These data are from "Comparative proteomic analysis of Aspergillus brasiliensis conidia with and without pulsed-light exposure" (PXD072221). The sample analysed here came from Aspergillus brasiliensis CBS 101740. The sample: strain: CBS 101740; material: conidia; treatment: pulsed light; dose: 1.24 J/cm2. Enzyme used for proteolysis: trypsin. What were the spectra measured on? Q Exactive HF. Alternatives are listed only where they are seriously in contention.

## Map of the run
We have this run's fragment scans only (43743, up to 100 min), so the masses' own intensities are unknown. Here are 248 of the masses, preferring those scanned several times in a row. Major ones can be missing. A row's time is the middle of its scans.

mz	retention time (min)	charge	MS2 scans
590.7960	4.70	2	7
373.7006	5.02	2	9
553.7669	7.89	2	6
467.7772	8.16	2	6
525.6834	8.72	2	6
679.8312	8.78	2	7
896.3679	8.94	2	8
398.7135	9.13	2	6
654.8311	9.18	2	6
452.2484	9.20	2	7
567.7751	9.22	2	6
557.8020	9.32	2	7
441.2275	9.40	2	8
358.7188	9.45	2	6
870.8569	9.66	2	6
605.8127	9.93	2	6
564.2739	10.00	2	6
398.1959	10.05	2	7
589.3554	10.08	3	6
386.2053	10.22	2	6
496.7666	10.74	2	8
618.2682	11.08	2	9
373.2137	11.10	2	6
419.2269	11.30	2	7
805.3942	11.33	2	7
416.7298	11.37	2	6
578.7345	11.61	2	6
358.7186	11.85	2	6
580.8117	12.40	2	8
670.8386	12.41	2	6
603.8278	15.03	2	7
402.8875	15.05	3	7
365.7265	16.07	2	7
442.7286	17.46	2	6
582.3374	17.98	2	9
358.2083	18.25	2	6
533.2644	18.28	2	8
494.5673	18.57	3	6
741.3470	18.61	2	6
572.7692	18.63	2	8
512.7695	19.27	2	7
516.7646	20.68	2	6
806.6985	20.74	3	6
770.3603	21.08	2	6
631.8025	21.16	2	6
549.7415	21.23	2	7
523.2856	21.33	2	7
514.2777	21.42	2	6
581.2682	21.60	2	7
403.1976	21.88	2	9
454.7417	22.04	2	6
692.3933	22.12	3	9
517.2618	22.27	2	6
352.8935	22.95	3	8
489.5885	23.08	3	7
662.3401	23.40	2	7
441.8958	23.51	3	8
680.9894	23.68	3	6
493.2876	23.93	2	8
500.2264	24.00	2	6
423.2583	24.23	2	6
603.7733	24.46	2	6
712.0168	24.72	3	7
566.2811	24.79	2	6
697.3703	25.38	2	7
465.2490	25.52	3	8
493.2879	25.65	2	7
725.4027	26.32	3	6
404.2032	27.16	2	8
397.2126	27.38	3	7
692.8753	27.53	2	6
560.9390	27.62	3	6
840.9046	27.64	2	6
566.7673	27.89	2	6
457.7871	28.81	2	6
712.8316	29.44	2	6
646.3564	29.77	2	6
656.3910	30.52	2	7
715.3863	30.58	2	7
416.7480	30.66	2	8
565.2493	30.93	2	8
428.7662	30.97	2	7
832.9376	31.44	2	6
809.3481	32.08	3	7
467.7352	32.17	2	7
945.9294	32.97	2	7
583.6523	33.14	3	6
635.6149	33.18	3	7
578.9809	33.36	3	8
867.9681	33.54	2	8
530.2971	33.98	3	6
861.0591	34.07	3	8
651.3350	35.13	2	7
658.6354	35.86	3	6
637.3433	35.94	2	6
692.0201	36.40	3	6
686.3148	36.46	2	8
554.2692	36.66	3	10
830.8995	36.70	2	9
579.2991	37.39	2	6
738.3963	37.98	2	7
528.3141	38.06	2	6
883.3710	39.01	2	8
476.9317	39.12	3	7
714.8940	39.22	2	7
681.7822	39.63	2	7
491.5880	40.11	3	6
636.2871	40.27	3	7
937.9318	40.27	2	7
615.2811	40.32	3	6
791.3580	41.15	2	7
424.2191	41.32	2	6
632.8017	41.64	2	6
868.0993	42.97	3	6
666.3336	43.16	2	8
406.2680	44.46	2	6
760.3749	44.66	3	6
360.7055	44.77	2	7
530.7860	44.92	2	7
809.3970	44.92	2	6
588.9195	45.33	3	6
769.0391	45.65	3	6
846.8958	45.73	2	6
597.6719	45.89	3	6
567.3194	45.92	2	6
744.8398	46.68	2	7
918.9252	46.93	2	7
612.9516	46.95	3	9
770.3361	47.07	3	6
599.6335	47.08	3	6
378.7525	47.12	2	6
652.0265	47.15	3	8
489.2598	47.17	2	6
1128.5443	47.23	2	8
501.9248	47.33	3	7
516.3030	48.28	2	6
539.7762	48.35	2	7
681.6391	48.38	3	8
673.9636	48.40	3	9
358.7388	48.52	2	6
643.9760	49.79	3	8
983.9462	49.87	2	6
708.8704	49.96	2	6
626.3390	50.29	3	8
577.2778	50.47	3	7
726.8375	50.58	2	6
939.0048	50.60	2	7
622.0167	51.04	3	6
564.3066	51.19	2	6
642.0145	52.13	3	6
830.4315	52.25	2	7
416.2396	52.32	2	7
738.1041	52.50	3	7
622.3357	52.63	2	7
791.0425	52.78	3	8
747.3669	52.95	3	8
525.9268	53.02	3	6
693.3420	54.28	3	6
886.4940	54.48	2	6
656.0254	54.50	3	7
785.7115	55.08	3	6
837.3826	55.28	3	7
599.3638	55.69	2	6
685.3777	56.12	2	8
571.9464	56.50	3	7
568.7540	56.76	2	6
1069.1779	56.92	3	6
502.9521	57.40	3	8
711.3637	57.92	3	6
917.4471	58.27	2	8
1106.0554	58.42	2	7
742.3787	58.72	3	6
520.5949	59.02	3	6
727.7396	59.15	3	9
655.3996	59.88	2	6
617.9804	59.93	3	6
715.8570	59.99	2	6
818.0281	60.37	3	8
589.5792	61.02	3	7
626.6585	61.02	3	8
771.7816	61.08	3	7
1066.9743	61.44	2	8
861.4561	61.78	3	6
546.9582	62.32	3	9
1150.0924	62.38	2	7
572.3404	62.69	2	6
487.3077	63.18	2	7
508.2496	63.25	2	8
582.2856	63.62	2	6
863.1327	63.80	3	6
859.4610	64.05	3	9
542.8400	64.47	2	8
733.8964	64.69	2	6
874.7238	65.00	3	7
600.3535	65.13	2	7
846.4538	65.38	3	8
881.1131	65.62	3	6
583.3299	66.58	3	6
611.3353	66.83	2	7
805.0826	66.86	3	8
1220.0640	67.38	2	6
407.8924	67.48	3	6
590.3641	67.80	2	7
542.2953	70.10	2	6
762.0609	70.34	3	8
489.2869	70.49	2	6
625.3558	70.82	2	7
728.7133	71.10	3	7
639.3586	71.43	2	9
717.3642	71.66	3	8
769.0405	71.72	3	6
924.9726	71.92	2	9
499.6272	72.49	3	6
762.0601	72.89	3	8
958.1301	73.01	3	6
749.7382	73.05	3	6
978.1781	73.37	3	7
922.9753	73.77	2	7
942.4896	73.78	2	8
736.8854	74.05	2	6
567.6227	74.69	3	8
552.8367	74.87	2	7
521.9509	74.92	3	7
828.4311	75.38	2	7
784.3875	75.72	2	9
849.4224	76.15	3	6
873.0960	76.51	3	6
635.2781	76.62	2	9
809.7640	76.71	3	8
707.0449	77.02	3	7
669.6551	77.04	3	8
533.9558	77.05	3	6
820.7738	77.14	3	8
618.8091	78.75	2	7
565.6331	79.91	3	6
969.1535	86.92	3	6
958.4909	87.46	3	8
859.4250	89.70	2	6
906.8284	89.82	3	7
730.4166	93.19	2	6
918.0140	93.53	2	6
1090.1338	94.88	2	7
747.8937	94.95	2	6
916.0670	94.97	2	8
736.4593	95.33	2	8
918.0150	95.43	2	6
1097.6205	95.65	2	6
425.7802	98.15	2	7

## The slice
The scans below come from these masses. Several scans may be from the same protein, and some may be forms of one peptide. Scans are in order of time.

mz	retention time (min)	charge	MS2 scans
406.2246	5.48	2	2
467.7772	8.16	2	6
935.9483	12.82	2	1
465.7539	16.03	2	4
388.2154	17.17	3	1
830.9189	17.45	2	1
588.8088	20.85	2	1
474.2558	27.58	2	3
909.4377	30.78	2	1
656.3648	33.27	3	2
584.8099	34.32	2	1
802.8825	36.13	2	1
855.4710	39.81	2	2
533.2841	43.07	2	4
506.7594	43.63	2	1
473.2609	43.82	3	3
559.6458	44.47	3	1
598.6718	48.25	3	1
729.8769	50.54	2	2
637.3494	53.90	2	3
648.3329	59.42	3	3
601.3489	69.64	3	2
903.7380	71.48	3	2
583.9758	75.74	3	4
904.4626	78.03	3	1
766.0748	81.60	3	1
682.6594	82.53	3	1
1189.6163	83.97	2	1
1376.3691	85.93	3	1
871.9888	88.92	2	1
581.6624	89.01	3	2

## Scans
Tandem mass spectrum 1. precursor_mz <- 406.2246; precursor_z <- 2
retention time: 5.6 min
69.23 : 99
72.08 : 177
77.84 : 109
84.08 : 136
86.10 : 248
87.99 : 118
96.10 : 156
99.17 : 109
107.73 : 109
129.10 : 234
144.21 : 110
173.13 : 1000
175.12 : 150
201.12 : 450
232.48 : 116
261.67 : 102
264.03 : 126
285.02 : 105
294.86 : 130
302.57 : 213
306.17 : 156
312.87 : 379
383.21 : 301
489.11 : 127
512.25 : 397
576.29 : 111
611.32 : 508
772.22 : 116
Interpretation: SLVEHAR 0.95
From: Proteasome subunit alpha type (ASPBRDRAFT_38869, A0A1L9UXY0)
Fragment matches: 72.08 immonium V | 86.10 immonium L/I | 173.13 a2 | 175.12 y1 | 201.12 b2 | 306.17 y5(2+) | 383.21 y3 | 512.25 y4 | 611.32 y5

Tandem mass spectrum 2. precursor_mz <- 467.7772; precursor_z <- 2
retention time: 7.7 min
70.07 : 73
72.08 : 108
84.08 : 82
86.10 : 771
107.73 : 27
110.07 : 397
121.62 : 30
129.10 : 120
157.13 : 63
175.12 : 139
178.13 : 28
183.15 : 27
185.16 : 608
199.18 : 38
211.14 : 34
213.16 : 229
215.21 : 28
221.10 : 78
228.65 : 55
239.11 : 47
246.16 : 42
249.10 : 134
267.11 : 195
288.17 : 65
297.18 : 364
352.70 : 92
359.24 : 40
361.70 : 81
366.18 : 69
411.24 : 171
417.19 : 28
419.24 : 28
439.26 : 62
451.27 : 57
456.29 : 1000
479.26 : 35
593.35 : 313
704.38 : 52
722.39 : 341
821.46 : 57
Interpretation: no peptide assigned

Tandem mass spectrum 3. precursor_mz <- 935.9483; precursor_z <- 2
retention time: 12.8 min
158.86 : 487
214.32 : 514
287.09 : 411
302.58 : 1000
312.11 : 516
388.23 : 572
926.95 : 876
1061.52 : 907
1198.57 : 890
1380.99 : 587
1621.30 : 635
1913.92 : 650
Interpretation: LADSGTQHTTVEQDNVR 0.60
From: Coatomer subunit delta (ASPBRDRAFT_39296, A0A1L9UR04), if the peptide is right
Fragment matches: 388.23 y3 | 926.95 p-H2O(2+) | 1061.52 y9 | 1198.57 y10

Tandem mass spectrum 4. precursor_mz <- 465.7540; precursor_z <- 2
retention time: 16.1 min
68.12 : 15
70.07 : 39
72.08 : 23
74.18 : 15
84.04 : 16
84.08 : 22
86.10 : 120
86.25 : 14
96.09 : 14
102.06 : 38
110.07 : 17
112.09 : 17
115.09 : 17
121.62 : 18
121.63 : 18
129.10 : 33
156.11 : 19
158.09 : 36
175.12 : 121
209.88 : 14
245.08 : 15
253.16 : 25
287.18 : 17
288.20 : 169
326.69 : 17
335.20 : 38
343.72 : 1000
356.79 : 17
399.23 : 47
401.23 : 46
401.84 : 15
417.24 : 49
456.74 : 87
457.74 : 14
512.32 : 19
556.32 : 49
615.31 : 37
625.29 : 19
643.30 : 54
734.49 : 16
Interpretation: no reliable match

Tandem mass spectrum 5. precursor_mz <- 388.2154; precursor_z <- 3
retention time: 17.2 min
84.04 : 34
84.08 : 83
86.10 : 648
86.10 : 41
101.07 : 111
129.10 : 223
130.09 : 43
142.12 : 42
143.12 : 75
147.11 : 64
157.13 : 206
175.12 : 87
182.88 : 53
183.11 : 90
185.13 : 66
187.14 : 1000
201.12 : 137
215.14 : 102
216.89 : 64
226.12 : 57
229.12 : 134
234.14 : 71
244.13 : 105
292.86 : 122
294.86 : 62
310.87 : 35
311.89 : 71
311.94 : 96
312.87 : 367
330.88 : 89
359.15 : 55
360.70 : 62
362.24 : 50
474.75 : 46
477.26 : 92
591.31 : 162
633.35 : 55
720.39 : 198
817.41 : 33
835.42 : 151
Interpretation: TILDSGVDKSK 0.99
From: Catalase-peroxidase (katG, A0A1L9UU10)
Fragment matches: 84.08 immonium K-NH3 | 86.10 immonium L/I | 129.10 y1-H2O | 130.09 y1-NH3 | 147.11 y1 | 187.14 a2 | 201.12 int. LD-CO | 215.14 b2 | 229.12 int. LD | 234.14 y2 | 244.13 int. DK | 359.15 int. DSGV | 360.70 y7(2+) | 362.24 y3 | 474.75 y9(2+) | 477.26 y4 | 633.35 y6 | 720.39 y7 | 817.41 y8-H2O | 835.42 y8

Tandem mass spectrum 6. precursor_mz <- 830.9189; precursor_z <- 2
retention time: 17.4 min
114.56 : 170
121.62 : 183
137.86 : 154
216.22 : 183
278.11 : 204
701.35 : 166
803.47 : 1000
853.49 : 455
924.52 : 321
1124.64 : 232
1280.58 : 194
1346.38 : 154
Interpretation: YNSATAEAPAAVDRPK 0.60
From: NADH-cytochrome b5 reductase (ASPBRDRAFT_63630, A0A1L9UTK1), if the peptide is right
Fragment matches: 278.11 b2 | 853.49 y8 | 924.52 y9

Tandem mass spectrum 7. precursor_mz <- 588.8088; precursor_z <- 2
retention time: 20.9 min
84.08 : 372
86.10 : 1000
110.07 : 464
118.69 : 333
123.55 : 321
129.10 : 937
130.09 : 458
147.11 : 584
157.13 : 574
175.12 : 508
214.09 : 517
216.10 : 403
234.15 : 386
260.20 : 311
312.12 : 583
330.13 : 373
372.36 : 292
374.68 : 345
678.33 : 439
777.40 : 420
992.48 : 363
Interpretation: LASQVESEVSK 0.95
From: EDC4-like protein pdc1 beta-propeller domain-containing protein (ASPBRDRAFT_42762, A0A1L9UMN5)
Fragment matches: 84.08 immonium K-NH3 | 86.10 immonium L/I | 129.10 y1-H2O | 130.09 y1-NH3 | 147.11 y1 | 157.13 a2 | 216.10 int. SQ | 234.15 y2 | 678.33 y6 | 777.40 y7 | 992.48 y9

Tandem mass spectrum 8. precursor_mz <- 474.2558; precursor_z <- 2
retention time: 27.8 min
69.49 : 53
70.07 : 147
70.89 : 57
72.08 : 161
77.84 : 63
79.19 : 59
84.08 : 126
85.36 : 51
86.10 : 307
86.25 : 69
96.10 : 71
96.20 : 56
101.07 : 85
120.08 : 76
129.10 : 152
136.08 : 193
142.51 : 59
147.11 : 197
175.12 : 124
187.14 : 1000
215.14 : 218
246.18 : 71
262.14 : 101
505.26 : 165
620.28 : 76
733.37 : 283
Compared with scan 5, the neutral mass is about 215.13 Da lighter. The peaks in common include that scan's b2 and y1. Shifted by that mass: scan 5's y4 to 262.14 (y2 here), y7 to 505.26 (y5 here), y8 to 620.28 (y6 here).
Interpretation: TILDSGVDK 0.99
From: Catalase-peroxidase (katG, A0A1L9UU10)
Fragment matches: 72.08 immonium V | 84.08 immonium K-NH3 | 86.10 immonium L/I | 129.10 y1-H2O | 147.11 y1 | 187.14 a2 | 215.14 b2 | 262.14 y2 | 505.26 y5 | 620.28 y6 | 733.37 y7

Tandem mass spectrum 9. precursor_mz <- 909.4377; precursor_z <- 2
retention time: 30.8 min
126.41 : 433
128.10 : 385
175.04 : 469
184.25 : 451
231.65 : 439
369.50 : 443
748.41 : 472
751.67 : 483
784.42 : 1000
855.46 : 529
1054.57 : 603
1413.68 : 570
Interpretation: VTGM(+15.99)TEEAQAGVNPELR 0.90
From: INO80 complex subunit F domain-containing protein (ASPBRDRAFT_145133, A0A1L9UXL5)
Fragment matches: 784.42 y7 | 855.46 y8 | 1054.57 y10 | 1413.68 y13

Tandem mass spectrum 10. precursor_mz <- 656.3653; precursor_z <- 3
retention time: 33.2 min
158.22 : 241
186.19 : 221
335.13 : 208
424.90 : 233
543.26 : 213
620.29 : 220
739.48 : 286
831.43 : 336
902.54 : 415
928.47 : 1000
Interpretation: TRVIVVAYHPSNNELVR 0.90
From: 40S ribosomal protein S8 (ASPBRDRAFT_193785, A0A1L9UTP4)
Fragment matches: 739.48 b7 | 831.43 y7 | 902.54 b8 | 928.47 y8

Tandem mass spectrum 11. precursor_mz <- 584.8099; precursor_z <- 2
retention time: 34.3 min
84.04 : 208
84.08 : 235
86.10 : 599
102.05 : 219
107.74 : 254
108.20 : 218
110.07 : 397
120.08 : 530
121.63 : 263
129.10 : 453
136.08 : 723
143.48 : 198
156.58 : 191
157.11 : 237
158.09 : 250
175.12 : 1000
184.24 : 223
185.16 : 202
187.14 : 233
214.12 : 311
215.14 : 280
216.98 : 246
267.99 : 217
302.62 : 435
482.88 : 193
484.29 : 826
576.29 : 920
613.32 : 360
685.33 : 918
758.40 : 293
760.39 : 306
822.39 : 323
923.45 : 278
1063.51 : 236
Interpretation: RVLDEFYAR 0.99
From: Vacuolar proton pump subunit B (ASPBRDRAFT_412521, A0A1L9UY17)
Fragment matches: 84.04 immonium E-H2O | 86.10 immonium L/I | 102.05 immonium E | 120.08 immonium F | 136.08 immonium Y | 157.11 y1-H2O | 158.09 y1-NH3 | 175.12 y1 | 484.29 b4 | 576.29 p-NH3(2+) | 613.32 b5 | 685.33 y5 | 760.39 b6 | 923.45 b7

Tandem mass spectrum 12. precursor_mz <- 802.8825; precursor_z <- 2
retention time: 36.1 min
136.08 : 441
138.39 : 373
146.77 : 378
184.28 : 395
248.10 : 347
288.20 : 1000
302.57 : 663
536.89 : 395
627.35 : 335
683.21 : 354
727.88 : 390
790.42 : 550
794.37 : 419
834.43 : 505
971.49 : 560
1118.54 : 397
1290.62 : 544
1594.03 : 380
Interpretation: QWYEAHYGQPIGR 0.90
From: 40S ribosomal protein S8 (ASPBRDRAFT_193785, A0A1L9UTP4)
Fragment matches: 136.08 immonium Y | 627.35 y6 | 790.42 y7 | 794.37 p-NH3(2+) | 1290.62 y11

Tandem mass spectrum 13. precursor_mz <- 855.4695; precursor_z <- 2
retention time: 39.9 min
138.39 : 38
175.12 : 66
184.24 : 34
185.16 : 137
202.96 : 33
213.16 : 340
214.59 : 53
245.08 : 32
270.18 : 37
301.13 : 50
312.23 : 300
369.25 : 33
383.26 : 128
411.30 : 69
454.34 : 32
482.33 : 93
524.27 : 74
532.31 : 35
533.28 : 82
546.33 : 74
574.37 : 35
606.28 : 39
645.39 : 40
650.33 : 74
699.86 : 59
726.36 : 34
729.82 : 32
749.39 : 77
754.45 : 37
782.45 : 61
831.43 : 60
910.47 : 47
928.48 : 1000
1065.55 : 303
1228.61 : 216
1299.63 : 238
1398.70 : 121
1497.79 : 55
Against scan 10, this peptide measures about 257.15 Da lighter. Shared peaks include scan 10's y7 and y8. Moved by the same mass: that scan's b7 to 482.33 (b5 here), b8 to 645.39 (b6 here).
Interpretation: VIVVAYHPSNNELVR 0.99
From: 40S ribosomal protein S8 (ASPBRDRAFT_193785, A0A1L9UTP4)
Fragment matches: 175.12 y1 | 185.16 a2 | 213.16 b2 | 270.18 int. VVA | 301.13 int. YH | 312.23 b3 | 383.26 int. IVVA | 411.30 b4 | 454.34 a5 | 482.33 b5 | 524.27 y9-H2O(2+) | 533.28 y9(2+) | 645.39 b6 | 650.33 y11(2+) | 699.86 y12(2+) | 749.39 y13(2+) | 782.45 b7 | 831.43 y7 | 910.47 y8-H2O | 928.48 y8 | 1065.55 y9 | 1228.61 y10 | 1299.63 y11 | 1398.70 y12 | 1497.79 y13

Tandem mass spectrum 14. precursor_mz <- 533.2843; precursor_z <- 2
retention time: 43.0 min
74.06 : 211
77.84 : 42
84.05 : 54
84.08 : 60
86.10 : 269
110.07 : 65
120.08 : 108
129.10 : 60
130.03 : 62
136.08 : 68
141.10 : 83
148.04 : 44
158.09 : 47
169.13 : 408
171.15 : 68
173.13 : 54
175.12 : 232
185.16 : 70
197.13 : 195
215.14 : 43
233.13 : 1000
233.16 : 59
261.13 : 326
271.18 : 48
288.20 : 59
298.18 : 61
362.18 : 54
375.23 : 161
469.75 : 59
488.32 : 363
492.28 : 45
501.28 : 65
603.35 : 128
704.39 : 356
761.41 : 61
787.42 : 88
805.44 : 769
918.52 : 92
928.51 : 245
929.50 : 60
Interpretation: M(+15.99)LTTDLSLR 0.99
From: Catalase-peroxidase (katG, A0A1L9UU10)
Fragment matches: 74.06 immonium T | 86.10 immonium L/I | 158.09 y1-NH3 | 175.12 y1 | 197.13 b2-CH4SO | 215.14 int. LT | 233.13 a2 | 261.13 b2 | 271.18 y2-NH3 | 288.20 y2 | 298.18 b3-CH4SO | 362.18 b3 | 375.23 y3 | 488.32 y4 | 501.28 p-CH4SO(2+) | 603.35 y5 | 704.39 y6 | 787.42 y7-H2O | 805.44 y7 | 918.52 y8

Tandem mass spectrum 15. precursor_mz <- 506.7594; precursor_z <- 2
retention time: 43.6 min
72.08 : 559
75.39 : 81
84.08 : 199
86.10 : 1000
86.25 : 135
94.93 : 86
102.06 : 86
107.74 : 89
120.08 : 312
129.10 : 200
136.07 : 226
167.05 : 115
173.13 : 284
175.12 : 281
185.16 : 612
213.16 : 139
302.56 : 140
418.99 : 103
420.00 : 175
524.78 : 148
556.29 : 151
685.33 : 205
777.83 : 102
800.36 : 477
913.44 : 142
Interpretation: VLDEFYAR 0.99
From: Vacuolar proton pump subunit B (ASPBRDRAFT_412521, A0A1L9UY17)
Fragment matches: 72.08 immonium V | 86.10 immonium L/I | 102.06 immonium E | 120.08 immonium F | 136.07 immonium Y | 175.12 y1 | 185.16 a2 | 213.16 b2 | 556.29 y4 | 685.33 y5 | 800.36 y6 | 913.44 y7

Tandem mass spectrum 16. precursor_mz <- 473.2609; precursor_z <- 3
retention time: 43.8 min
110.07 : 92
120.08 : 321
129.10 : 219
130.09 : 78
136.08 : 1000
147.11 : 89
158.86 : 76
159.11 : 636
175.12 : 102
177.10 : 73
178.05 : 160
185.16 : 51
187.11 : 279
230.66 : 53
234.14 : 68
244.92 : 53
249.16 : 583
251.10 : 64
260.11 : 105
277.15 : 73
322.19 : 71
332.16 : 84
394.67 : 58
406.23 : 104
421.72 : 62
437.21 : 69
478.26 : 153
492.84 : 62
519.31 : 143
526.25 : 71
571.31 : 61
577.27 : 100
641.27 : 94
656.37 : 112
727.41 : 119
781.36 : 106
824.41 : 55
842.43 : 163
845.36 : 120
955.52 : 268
Interpretation: LYSVLDAHLATSK 0.99
From: Glutathione S-transferase (ASPBRDRAFT_38559, A0A1L9UWS4)
Fragment matches: 110.07 immonium H | 129.10 y1-H2O | 130.09 y1-NH3 | 136.08 immonium Y | 147.11 y1 | 159.11 int. SV-CO | 187.11 int. SV | 234.14 y2 | 249.16 a2 | 251.10 int. YS | 277.15 b2 | 322.19 int. AHL | 406.23 y4 | 421.72 y8(2+) | 478.26 y9(2+) | 519.31 y5 | 571.31 y11(2+) | 656.37 y6 | 727.41 y7 | 842.43 y8 | 955.52 y9

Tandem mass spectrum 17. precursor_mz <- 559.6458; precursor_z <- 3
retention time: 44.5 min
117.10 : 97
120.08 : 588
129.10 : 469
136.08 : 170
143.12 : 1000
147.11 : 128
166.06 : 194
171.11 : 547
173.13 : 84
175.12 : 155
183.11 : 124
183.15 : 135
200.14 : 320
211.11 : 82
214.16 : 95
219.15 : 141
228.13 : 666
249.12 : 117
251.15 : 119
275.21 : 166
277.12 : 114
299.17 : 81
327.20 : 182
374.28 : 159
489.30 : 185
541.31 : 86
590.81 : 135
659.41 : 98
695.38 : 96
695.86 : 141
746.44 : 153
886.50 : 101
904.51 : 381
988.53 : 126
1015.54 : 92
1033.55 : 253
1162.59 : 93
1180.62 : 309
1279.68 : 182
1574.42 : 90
Interpretation: AVVQVFEGTSGIDVKK 0.99
From: Vacuolar proton pump subunit B (ASPBRDRAFT_412521, A0A1L9UY17)
Fragment matches: 120.08 immonium F | 129.10 y1-H2O | 143.12 a2 | 147.11 y1 | 171.11 b2 | 200.14 int. VQ-CO | 228.13 int. VQ | 249.12 int. FE-CO | 275.21 y2 | 277.12 int. FE | 327.20 int. VVQ | 374.28 y3 | 489.30 y4 | 590.81 y11(2+) | 659.41 y6 | 695.38 y13-H2O(2+) | 695.86 y13-NH3(2+) | 746.44 y7 | 886.50 y9-H2O | 904.51 y9 | 1015.54 y10-H2O | 1033.55 y10 | 1162.59 y11-H2O | 1180.62 y11 | 1279.68 y12

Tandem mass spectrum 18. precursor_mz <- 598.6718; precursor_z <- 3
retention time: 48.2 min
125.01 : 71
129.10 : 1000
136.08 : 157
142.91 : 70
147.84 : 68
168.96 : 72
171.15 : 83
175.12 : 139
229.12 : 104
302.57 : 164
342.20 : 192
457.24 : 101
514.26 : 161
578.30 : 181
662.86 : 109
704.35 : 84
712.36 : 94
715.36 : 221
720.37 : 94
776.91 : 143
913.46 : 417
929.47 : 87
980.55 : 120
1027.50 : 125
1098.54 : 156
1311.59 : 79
Interpretation: LKLDLLANPTHGAQFR 0.98
From: Coatomer subunit delta (ASPBRDRAFT_39296, A0A1L9UR04)
Fragment matches: 175.12 y1 | 229.12 int. LD | 342.20 int. LDL | 457.24 y8(2+) | 514.26 y9(2+) | 578.30 y5 | 662.86 y12(2+) | 715.36 y6 | 720.37 y13(2+) | 776.91 y14(2+) | 913.46 y8 | 1027.50 y9 | 1098.54 y10

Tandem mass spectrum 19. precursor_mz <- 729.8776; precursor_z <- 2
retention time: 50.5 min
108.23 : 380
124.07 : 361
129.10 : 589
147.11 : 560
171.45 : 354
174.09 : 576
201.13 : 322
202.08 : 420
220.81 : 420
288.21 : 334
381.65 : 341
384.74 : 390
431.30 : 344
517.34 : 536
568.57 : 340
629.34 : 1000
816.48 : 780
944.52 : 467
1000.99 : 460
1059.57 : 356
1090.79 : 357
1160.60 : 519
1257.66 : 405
Interpretation: NSPTDQGELSGILK 0.99
From: NADH-cytochrome b5 reductase (ASPBRDRAFT_63630, A0A1L9UTK1)
Fragment matches: 129.10 y1-H2O | 147.11 y1 | 174.09 a2 | 202.08 b2 | 517.34 y5 | 629.34 y12(2+) | 816.48 y8 | 944.52 y9 | 1059.57 y10 | 1160.60 y11 | 1257.66 y12

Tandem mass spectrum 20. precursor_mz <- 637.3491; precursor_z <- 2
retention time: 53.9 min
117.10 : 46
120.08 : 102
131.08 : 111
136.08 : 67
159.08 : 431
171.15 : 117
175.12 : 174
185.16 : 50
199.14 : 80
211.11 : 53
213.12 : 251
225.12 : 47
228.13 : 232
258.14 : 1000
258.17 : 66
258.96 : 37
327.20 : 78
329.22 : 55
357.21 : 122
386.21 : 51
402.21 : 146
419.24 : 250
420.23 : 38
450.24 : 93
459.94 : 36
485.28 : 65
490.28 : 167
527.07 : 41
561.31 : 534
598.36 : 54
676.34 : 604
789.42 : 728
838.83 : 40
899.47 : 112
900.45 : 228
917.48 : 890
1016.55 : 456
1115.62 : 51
Interpretation: SAVVQIDAAPFR 0.99
From: 40S ribosomal protein S8 (ASPBRDRAFT_193785, A0A1L9UTP4)
Fragment matches: 120.08 immonium F | 131.08 a2 | 159.08 b2 | 171.15 int. VV-CO | 175.12 y1 | 199.14 int. VV | 228.13 int. VQ | 258.14 b3 | 327.20 int. VVQ | 329.22 a4 | 357.21 b4 | 386.21 y7-H2O(2+) | 402.21 y3-NH3 | 419.24 y3 | 450.24 y8-H2O(2+) | 490.28 y4 | 561.31 y5 | 598.36 b6 | 676.34 y6 | 789.42 y7 | 899.47 y8-H2O | 900.45 y8-NH3 | 917.48 y8 | 1016.55 y9 | 1115.62 y10

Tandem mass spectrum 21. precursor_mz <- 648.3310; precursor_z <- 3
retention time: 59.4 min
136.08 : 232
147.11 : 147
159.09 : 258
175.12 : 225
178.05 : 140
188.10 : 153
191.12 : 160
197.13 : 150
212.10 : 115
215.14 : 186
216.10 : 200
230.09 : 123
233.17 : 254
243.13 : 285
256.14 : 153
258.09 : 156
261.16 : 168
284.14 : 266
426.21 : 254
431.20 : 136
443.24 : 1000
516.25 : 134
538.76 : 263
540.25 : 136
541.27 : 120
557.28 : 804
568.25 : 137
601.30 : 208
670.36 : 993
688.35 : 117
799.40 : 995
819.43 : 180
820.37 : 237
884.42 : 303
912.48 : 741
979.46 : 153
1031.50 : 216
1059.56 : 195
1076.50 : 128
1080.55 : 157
Interpretation: NTQKEPWFLEINPNGR 0.99
From: Glutathione S-transferase (ASPBRDRAFT_38559, A0A1L9UWS4)
Fragment matches: 159.09 immonium W | 175.12 y1 | 188.10 a2 | 212.10 int. NP | 215.14 int. LE-CO | 216.10 b2 | 233.17 int. FL-CO | 243.13 int. LE | 256.14 int. PW-CO | 261.16 int. FL | 284.14 int. PW | 426.21 y4-NH3 | 431.20 int. PWF | 443.24 y4 | 516.25 b8(2+) | 540.25 y5-NH3 | 557.28 y5 | 601.30 b5 | 670.36 y6 | 799.40 y7 | 884.42 b7 | 912.48 y8 | 1031.50 b8 | 1059.56 y9

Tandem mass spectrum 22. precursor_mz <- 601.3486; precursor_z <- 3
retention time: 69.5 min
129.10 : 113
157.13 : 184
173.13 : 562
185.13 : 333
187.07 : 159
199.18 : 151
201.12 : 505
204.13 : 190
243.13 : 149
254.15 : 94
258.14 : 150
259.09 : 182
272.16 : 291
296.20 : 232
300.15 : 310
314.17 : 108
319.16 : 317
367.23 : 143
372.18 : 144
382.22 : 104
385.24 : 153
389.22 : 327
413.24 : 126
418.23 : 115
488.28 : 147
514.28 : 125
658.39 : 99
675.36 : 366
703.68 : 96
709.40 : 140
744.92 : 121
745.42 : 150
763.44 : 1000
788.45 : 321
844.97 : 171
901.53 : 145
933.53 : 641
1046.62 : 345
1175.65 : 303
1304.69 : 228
Interpretation: ISIALEELGLPYKVEK 0.99
From: Glutathione S-transferase (ASPBRDRAFT_38559, A0A1L9UWS4)
Fragment matches: 129.10 y1-H2O | 157.13 int. IA-CO | 173.13 a2 | 185.13 int. IA | 201.12 b2 | 243.13 int. LE | 254.15 int. SIA-H2O | 258.14 y2-H2O | 259.09 int. EE | 272.16 int. SIA | 296.20 b3-H2O | 300.15 int. ELG | 314.17 int. ALE | 367.23 b4-H2O | 372.18 int. LEE | 382.22 y6(2+) | 385.24 b4 | 389.22 int. PYK | 488.28 int. PYKV | 709.40 y12(2+) | 744.92 y13(2+) | 745.42 y6-H2O | 763.44 y6 | 844.97 y15(2+) | 933.53 y8 | 1046.62 y9 | 1175.65 y10 | 1304.69 y11

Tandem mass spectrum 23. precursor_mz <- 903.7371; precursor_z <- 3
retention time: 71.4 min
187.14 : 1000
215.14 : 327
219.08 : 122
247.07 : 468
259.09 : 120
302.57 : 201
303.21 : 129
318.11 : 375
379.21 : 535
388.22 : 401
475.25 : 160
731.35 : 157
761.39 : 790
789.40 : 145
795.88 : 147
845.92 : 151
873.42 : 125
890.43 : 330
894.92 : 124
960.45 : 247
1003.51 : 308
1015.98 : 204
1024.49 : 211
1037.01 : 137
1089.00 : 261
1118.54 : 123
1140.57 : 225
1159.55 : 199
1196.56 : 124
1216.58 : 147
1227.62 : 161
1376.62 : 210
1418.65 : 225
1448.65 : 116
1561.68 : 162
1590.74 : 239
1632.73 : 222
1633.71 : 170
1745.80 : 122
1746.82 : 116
Interpretation: MDASQEQTEVESFSHLEPVADGFR 0.90
From: Catalase-peroxidase (katG, A0A1L9UU10)
Fragment matches: 219.08 a2 | 247.07 b2 | 318.11 b3 | 379.21 y3 | 731.35 y13(2+) | 761.39 y7 | 795.88 y14(2+) | 873.42 y8-NH3 | 890.43 y8 | 960.45 y17(2+) | 1003.51 y9 | 1015.98 y18-NH3(2+) | 1024.49 y18(2+) | 1089.00 y19(2+) | 1140.57 y10 | 1196.56 y21(2+) | 1227.62 y11 | 1590.74 y14

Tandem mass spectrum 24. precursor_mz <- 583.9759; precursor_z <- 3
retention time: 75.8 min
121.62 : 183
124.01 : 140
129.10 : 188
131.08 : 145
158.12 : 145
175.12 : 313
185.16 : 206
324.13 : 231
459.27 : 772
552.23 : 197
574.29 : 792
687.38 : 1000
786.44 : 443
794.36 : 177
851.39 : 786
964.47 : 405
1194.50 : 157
Interpretation: DAHLDLEGLVLDGQVR 0.99
From: Argininosuccinate synthase (ASPBRDRAFT_46323, A0A1L9UBH9)
Fragment matches: 175.12 y1 | 324.13 b3 | 459.27 y4 | 574.29 y5 | 687.38 y6 | 786.44 y7 | 851.39 b8 | 964.47 b9

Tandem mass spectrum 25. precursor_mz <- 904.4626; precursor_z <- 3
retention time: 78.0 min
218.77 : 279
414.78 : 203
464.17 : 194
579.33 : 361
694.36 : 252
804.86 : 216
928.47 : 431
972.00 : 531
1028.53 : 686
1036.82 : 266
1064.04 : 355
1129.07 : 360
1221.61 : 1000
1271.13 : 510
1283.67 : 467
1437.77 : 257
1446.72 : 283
Interpretation: AVVGEEALSSEDKLSLEFLDKFER 0.90
From: Vacuolar proton pump subunit B (ASPBRDRAFT_412521, A0A1L9UY17)
Fragment matches: 579.33 y4 | 694.36 y5 | 928.47 y15(2+) | 972.00 y16(2+) | 1028.53 y17(2+) | 1064.04 y18(2+) | 1221.61 y21(2+) | 1271.13 y22(2+) | 1283.67 y10

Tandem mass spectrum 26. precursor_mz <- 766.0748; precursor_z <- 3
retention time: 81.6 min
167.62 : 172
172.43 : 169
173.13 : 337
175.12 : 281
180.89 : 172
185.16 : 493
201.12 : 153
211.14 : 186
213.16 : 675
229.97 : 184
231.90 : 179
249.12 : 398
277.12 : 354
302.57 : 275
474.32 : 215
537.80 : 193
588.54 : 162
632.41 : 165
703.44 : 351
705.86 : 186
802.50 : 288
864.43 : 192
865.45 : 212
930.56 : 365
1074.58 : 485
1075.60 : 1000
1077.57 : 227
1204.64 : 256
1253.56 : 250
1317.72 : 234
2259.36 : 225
Interpretation: FEFEDKEALSGIQVASALLTK 0.90
From: NADH-cytochrome b5 reductase (ASPBRDRAFT_63630, A0A1L9UTK1)
Fragment matches: 249.12 a2 | 277.12 b2 | 474.32 y4 | 632.41 y6 | 703.44 y7 | 802.50 y8 | 930.56 y9 | 1253.56 b11

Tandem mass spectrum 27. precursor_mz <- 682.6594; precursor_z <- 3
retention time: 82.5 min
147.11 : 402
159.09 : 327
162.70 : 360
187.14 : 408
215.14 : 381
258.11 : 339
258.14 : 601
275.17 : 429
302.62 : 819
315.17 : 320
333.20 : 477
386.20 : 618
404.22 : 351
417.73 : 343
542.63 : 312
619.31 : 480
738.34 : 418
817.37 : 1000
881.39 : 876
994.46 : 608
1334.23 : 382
Interpretation: LTNDFFTNVLDM(+15.99)NTAWK 0.99
From: Catalase-peroxidase (katG, A0A1L9UU10)
Fragment matches: 147.11 y1 | 159.09 immonium W | 187.14 a2 | 215.14 b2 | 333.20 y2 | 404.22 y3 | 619.31 y5 | 738.34 b6 | 881.39 y7 | 994.46 y8

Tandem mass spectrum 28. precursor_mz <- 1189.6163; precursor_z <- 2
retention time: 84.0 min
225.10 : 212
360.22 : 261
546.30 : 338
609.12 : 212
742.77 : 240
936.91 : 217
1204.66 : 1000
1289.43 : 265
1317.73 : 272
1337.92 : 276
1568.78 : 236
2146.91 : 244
Interpretation: VASSGSDNTEILPITFTVWVNK 0.60
From: Coatomer subunit delta (ASPBRDRAFT_39296, A0A1L9UR04), if the peptide is right
Fragment matches: 360.22 y3 | 546.30 y4 | 1204.66 y10 | 1317.73 y11

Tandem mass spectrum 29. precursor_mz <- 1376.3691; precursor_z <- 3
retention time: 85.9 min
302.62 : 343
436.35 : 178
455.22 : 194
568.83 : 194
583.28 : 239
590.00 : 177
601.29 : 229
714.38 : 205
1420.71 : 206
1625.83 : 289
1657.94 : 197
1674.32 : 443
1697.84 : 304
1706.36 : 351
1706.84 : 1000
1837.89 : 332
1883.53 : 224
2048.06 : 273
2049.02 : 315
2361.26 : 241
Interpretation: NGSITQIPILTM(+15.99)PNDDITHPIPDLTGYITEGQIFIDR as its M+2 isotope 0.55
From: Vacuolar proton pump subunit B (ASPBRDRAFT_412521, A0A1L9UY17), if the peptide is right
Fragment matches: 455.22 b5-H2O | 583.28 b6-H2O | 601.29 b6 | 714.38 b7 | 1420.71 y25(2+) | 1625.83 y14 | 1697.84 y30-NH3(2+) | 1706.36 y30(2+) | 2048.06 y18

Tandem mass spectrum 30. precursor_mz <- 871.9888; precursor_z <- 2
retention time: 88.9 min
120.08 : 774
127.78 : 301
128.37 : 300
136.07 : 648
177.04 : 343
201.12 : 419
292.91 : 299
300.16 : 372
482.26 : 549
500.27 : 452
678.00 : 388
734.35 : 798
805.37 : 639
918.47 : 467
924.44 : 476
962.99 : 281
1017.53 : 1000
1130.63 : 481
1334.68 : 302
Interpretation: ISLADLIVLAGC(+57.02)AAVEK 0.90
From: Catalase-peroxidase (katG, A0A1L9UU10)
Fragment matches: 201.12 b2 | 300.16 int. LAD | 482.26 b5-H2O | 500.27 b5 | 734.35 y7 | 805.37 y8 | 918.47 y9 | 1017.53 y10 | 1130.63 y11

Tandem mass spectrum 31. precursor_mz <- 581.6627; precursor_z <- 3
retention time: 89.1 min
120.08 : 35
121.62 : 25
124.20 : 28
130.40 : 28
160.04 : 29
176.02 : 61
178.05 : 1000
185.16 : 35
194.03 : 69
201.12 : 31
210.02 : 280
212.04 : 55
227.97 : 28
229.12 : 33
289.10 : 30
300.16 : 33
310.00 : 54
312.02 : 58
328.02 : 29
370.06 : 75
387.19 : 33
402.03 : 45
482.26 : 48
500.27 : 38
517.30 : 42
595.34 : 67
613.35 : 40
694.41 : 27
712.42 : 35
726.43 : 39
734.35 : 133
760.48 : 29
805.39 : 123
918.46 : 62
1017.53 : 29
The same neutral mass as scan 30, at another charge and at about the same time. Shared peaks include scan 30's b2, b5, y7, y8, y9 and y10.
Interpretation: ISLADLIVLAGC(+57.02)AAVEK 0.99
From: Catalase-peroxidase (katG, A0A1L9UU10)
Fragment matches: 201.12 b2 | 289.10 int. AGC(+57.02) | 300.16 int. LAD | 387.19 int. SLAD | 482.26 b5-H2O | 500.27 b5 | 517.30 y5 | 595.34 b6-H2O | 613.35 b6 | 726.43 b7 | 734.35 y7 | 805.39 y8 | 918.46 y9 | 1017.53 y10

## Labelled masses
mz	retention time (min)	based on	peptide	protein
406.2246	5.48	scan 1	SLVEHAR	Proteasome subunit alpha type (A0A1L9UXY0)
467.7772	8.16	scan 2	unknown	-
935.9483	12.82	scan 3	LADSGTQHTTVEQDNVR (uncertain)	Coatomer subunit delta (A0A1L9UR04), if the peptide is right
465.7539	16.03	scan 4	unknown	-
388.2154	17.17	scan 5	TILDSGVDKSK	katG
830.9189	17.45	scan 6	YNSATAEAPAAVDRPK (uncertain)	NADH-cytochrome b5 reductase (A0A1L9UTK1), if the peptide is right
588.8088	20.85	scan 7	LASQVESEVSK	EDC4-like protein pdc1 beta-propeller domain-containing protein (A0A1L9UMN5)
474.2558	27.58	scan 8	TILDSGVDK	katG
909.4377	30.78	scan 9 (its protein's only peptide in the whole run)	VTGM(+15.99)TEEAQAGVNPELR	INO80 complex subunit F domain-containing protein (A0A1L9UXL5) (rests on one peptide)
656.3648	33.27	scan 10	TRVIVVAYHPSNNELVR	40S ribosomal protein S8 (A0A1L9UTP4)
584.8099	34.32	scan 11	RVLDEFYAR	Vacuolar proton pump subunit B (A0A1L9UY17)
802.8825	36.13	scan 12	QWYEAHYGQPIGR	40S ribosomal protein S8 (A0A1L9UTP4)
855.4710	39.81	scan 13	VIVVAYHPSNNELVR	40S ribosomal protein S8 (A0A1L9UTP4)
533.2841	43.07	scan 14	M(+15.99)LTTDLSLR	katG
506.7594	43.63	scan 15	VLDEFYAR	Vacuolar proton pump subunit B (A0A1L9UY17)
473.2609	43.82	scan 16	LYSVLDAHLATSK	Glutathione S-transferase (A0A1L9UWS4)
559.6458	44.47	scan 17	AVVQVFEGTSGIDVKK	Vacuolar proton pump subunit B (A0A1L9UY17)
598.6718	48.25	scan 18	LKLDLLANPTHGAQFR	Coatomer subunit delta (A0A1L9UR04)
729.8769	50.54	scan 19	NSPTDQGELSGILK	NADH-cytochrome b5 reductase (A0A1L9UTK1)
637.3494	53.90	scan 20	SAVVQIDAAPFR	40S ribosomal protein S8 (A0A1L9UTP4)
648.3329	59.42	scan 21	NTQKEPWFLEINPNGR	Glutathione S-transferase (A0A1L9UWS4)
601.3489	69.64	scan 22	ISIALEELGLPYKVEK	Glutathione S-transferase (A0A1L9UWS4)
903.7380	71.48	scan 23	MDASQEQTEVESFSHLEPVADGFR	katG
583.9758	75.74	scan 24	DAHLDLEGLVLDGQVR	Argininosuccinate synthase (A0A1L9UBH9)
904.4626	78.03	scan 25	AVVGEEALSSEDKLSLEFLDKFER	Vacuolar proton pump subunit B (A0A1L9UY17)
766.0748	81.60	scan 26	FEFEDKEALSGIQVASALLTK	NADH-cytochrome b5 reductase (A0A1L9UTK1)
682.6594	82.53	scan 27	LTNDFFTNVLDM(+15.99)NTAWK	katG
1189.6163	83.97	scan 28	VASSGSDNTEILPITFTVWVNK (uncertain)	Coatomer subunit delta (A0A1L9UR04), if the peptide is right
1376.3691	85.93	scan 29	NGSITQIPILTM(+15.99)PNDDITHPIPDLTGYITEGQIFIDR as its M+2 isotope (uncertain)	Vacuolar proton pump subunit B (A0A1L9UY17), if the peptide is right
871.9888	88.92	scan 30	ISLADLIVLAGC(+57.02)AAVEK	katG
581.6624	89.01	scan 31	ISLADLIVLAGC(+57.02)AAVEK	katG

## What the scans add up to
- Scans 5, 8, 14, 23, 27, 30 and 31: 6 peptides of Catalase-peroxidase (katG, A0A1L9UU10). These scans cover residues 389-397, 473-483, 550-566, 584-607 and 665-681 of its 763 residues.
- Scans 10, 12, 13 and 20: 4 peptides of 40S ribosomal protein S8 (ASPBRDRAFT_193785, A0A1L9UTP4). These scans cover residues 76-92 and 99-123 of its 200 residues.
- Scans 11, 15, 17 and 25: 4 peptides of Vacuolar proton pump subunit B (ASPBRDRAFT_412521, A0A1L9UY17). These scans cover residues 66-81, 410-433 and 471-479 of its 508 residues. Scan 29 may belong here too.
- Scans 16, 21 and 22: 3 peptides of Glutathione S-transferase (ASPBRDRAFT_38559, A0A1L9UWS4). These scans cover residues 19-34, 40-55 and 146-158 of its 250 residues.
- Scans 19 and 26: 2 peptides of NADH-cytochrome b5 reductase (ASPBRDRAFT_63630, A0A1L9UTK1). These scans cover residues 94-114 and 297-310 of its 322 residues. Scan 6 may belong here too.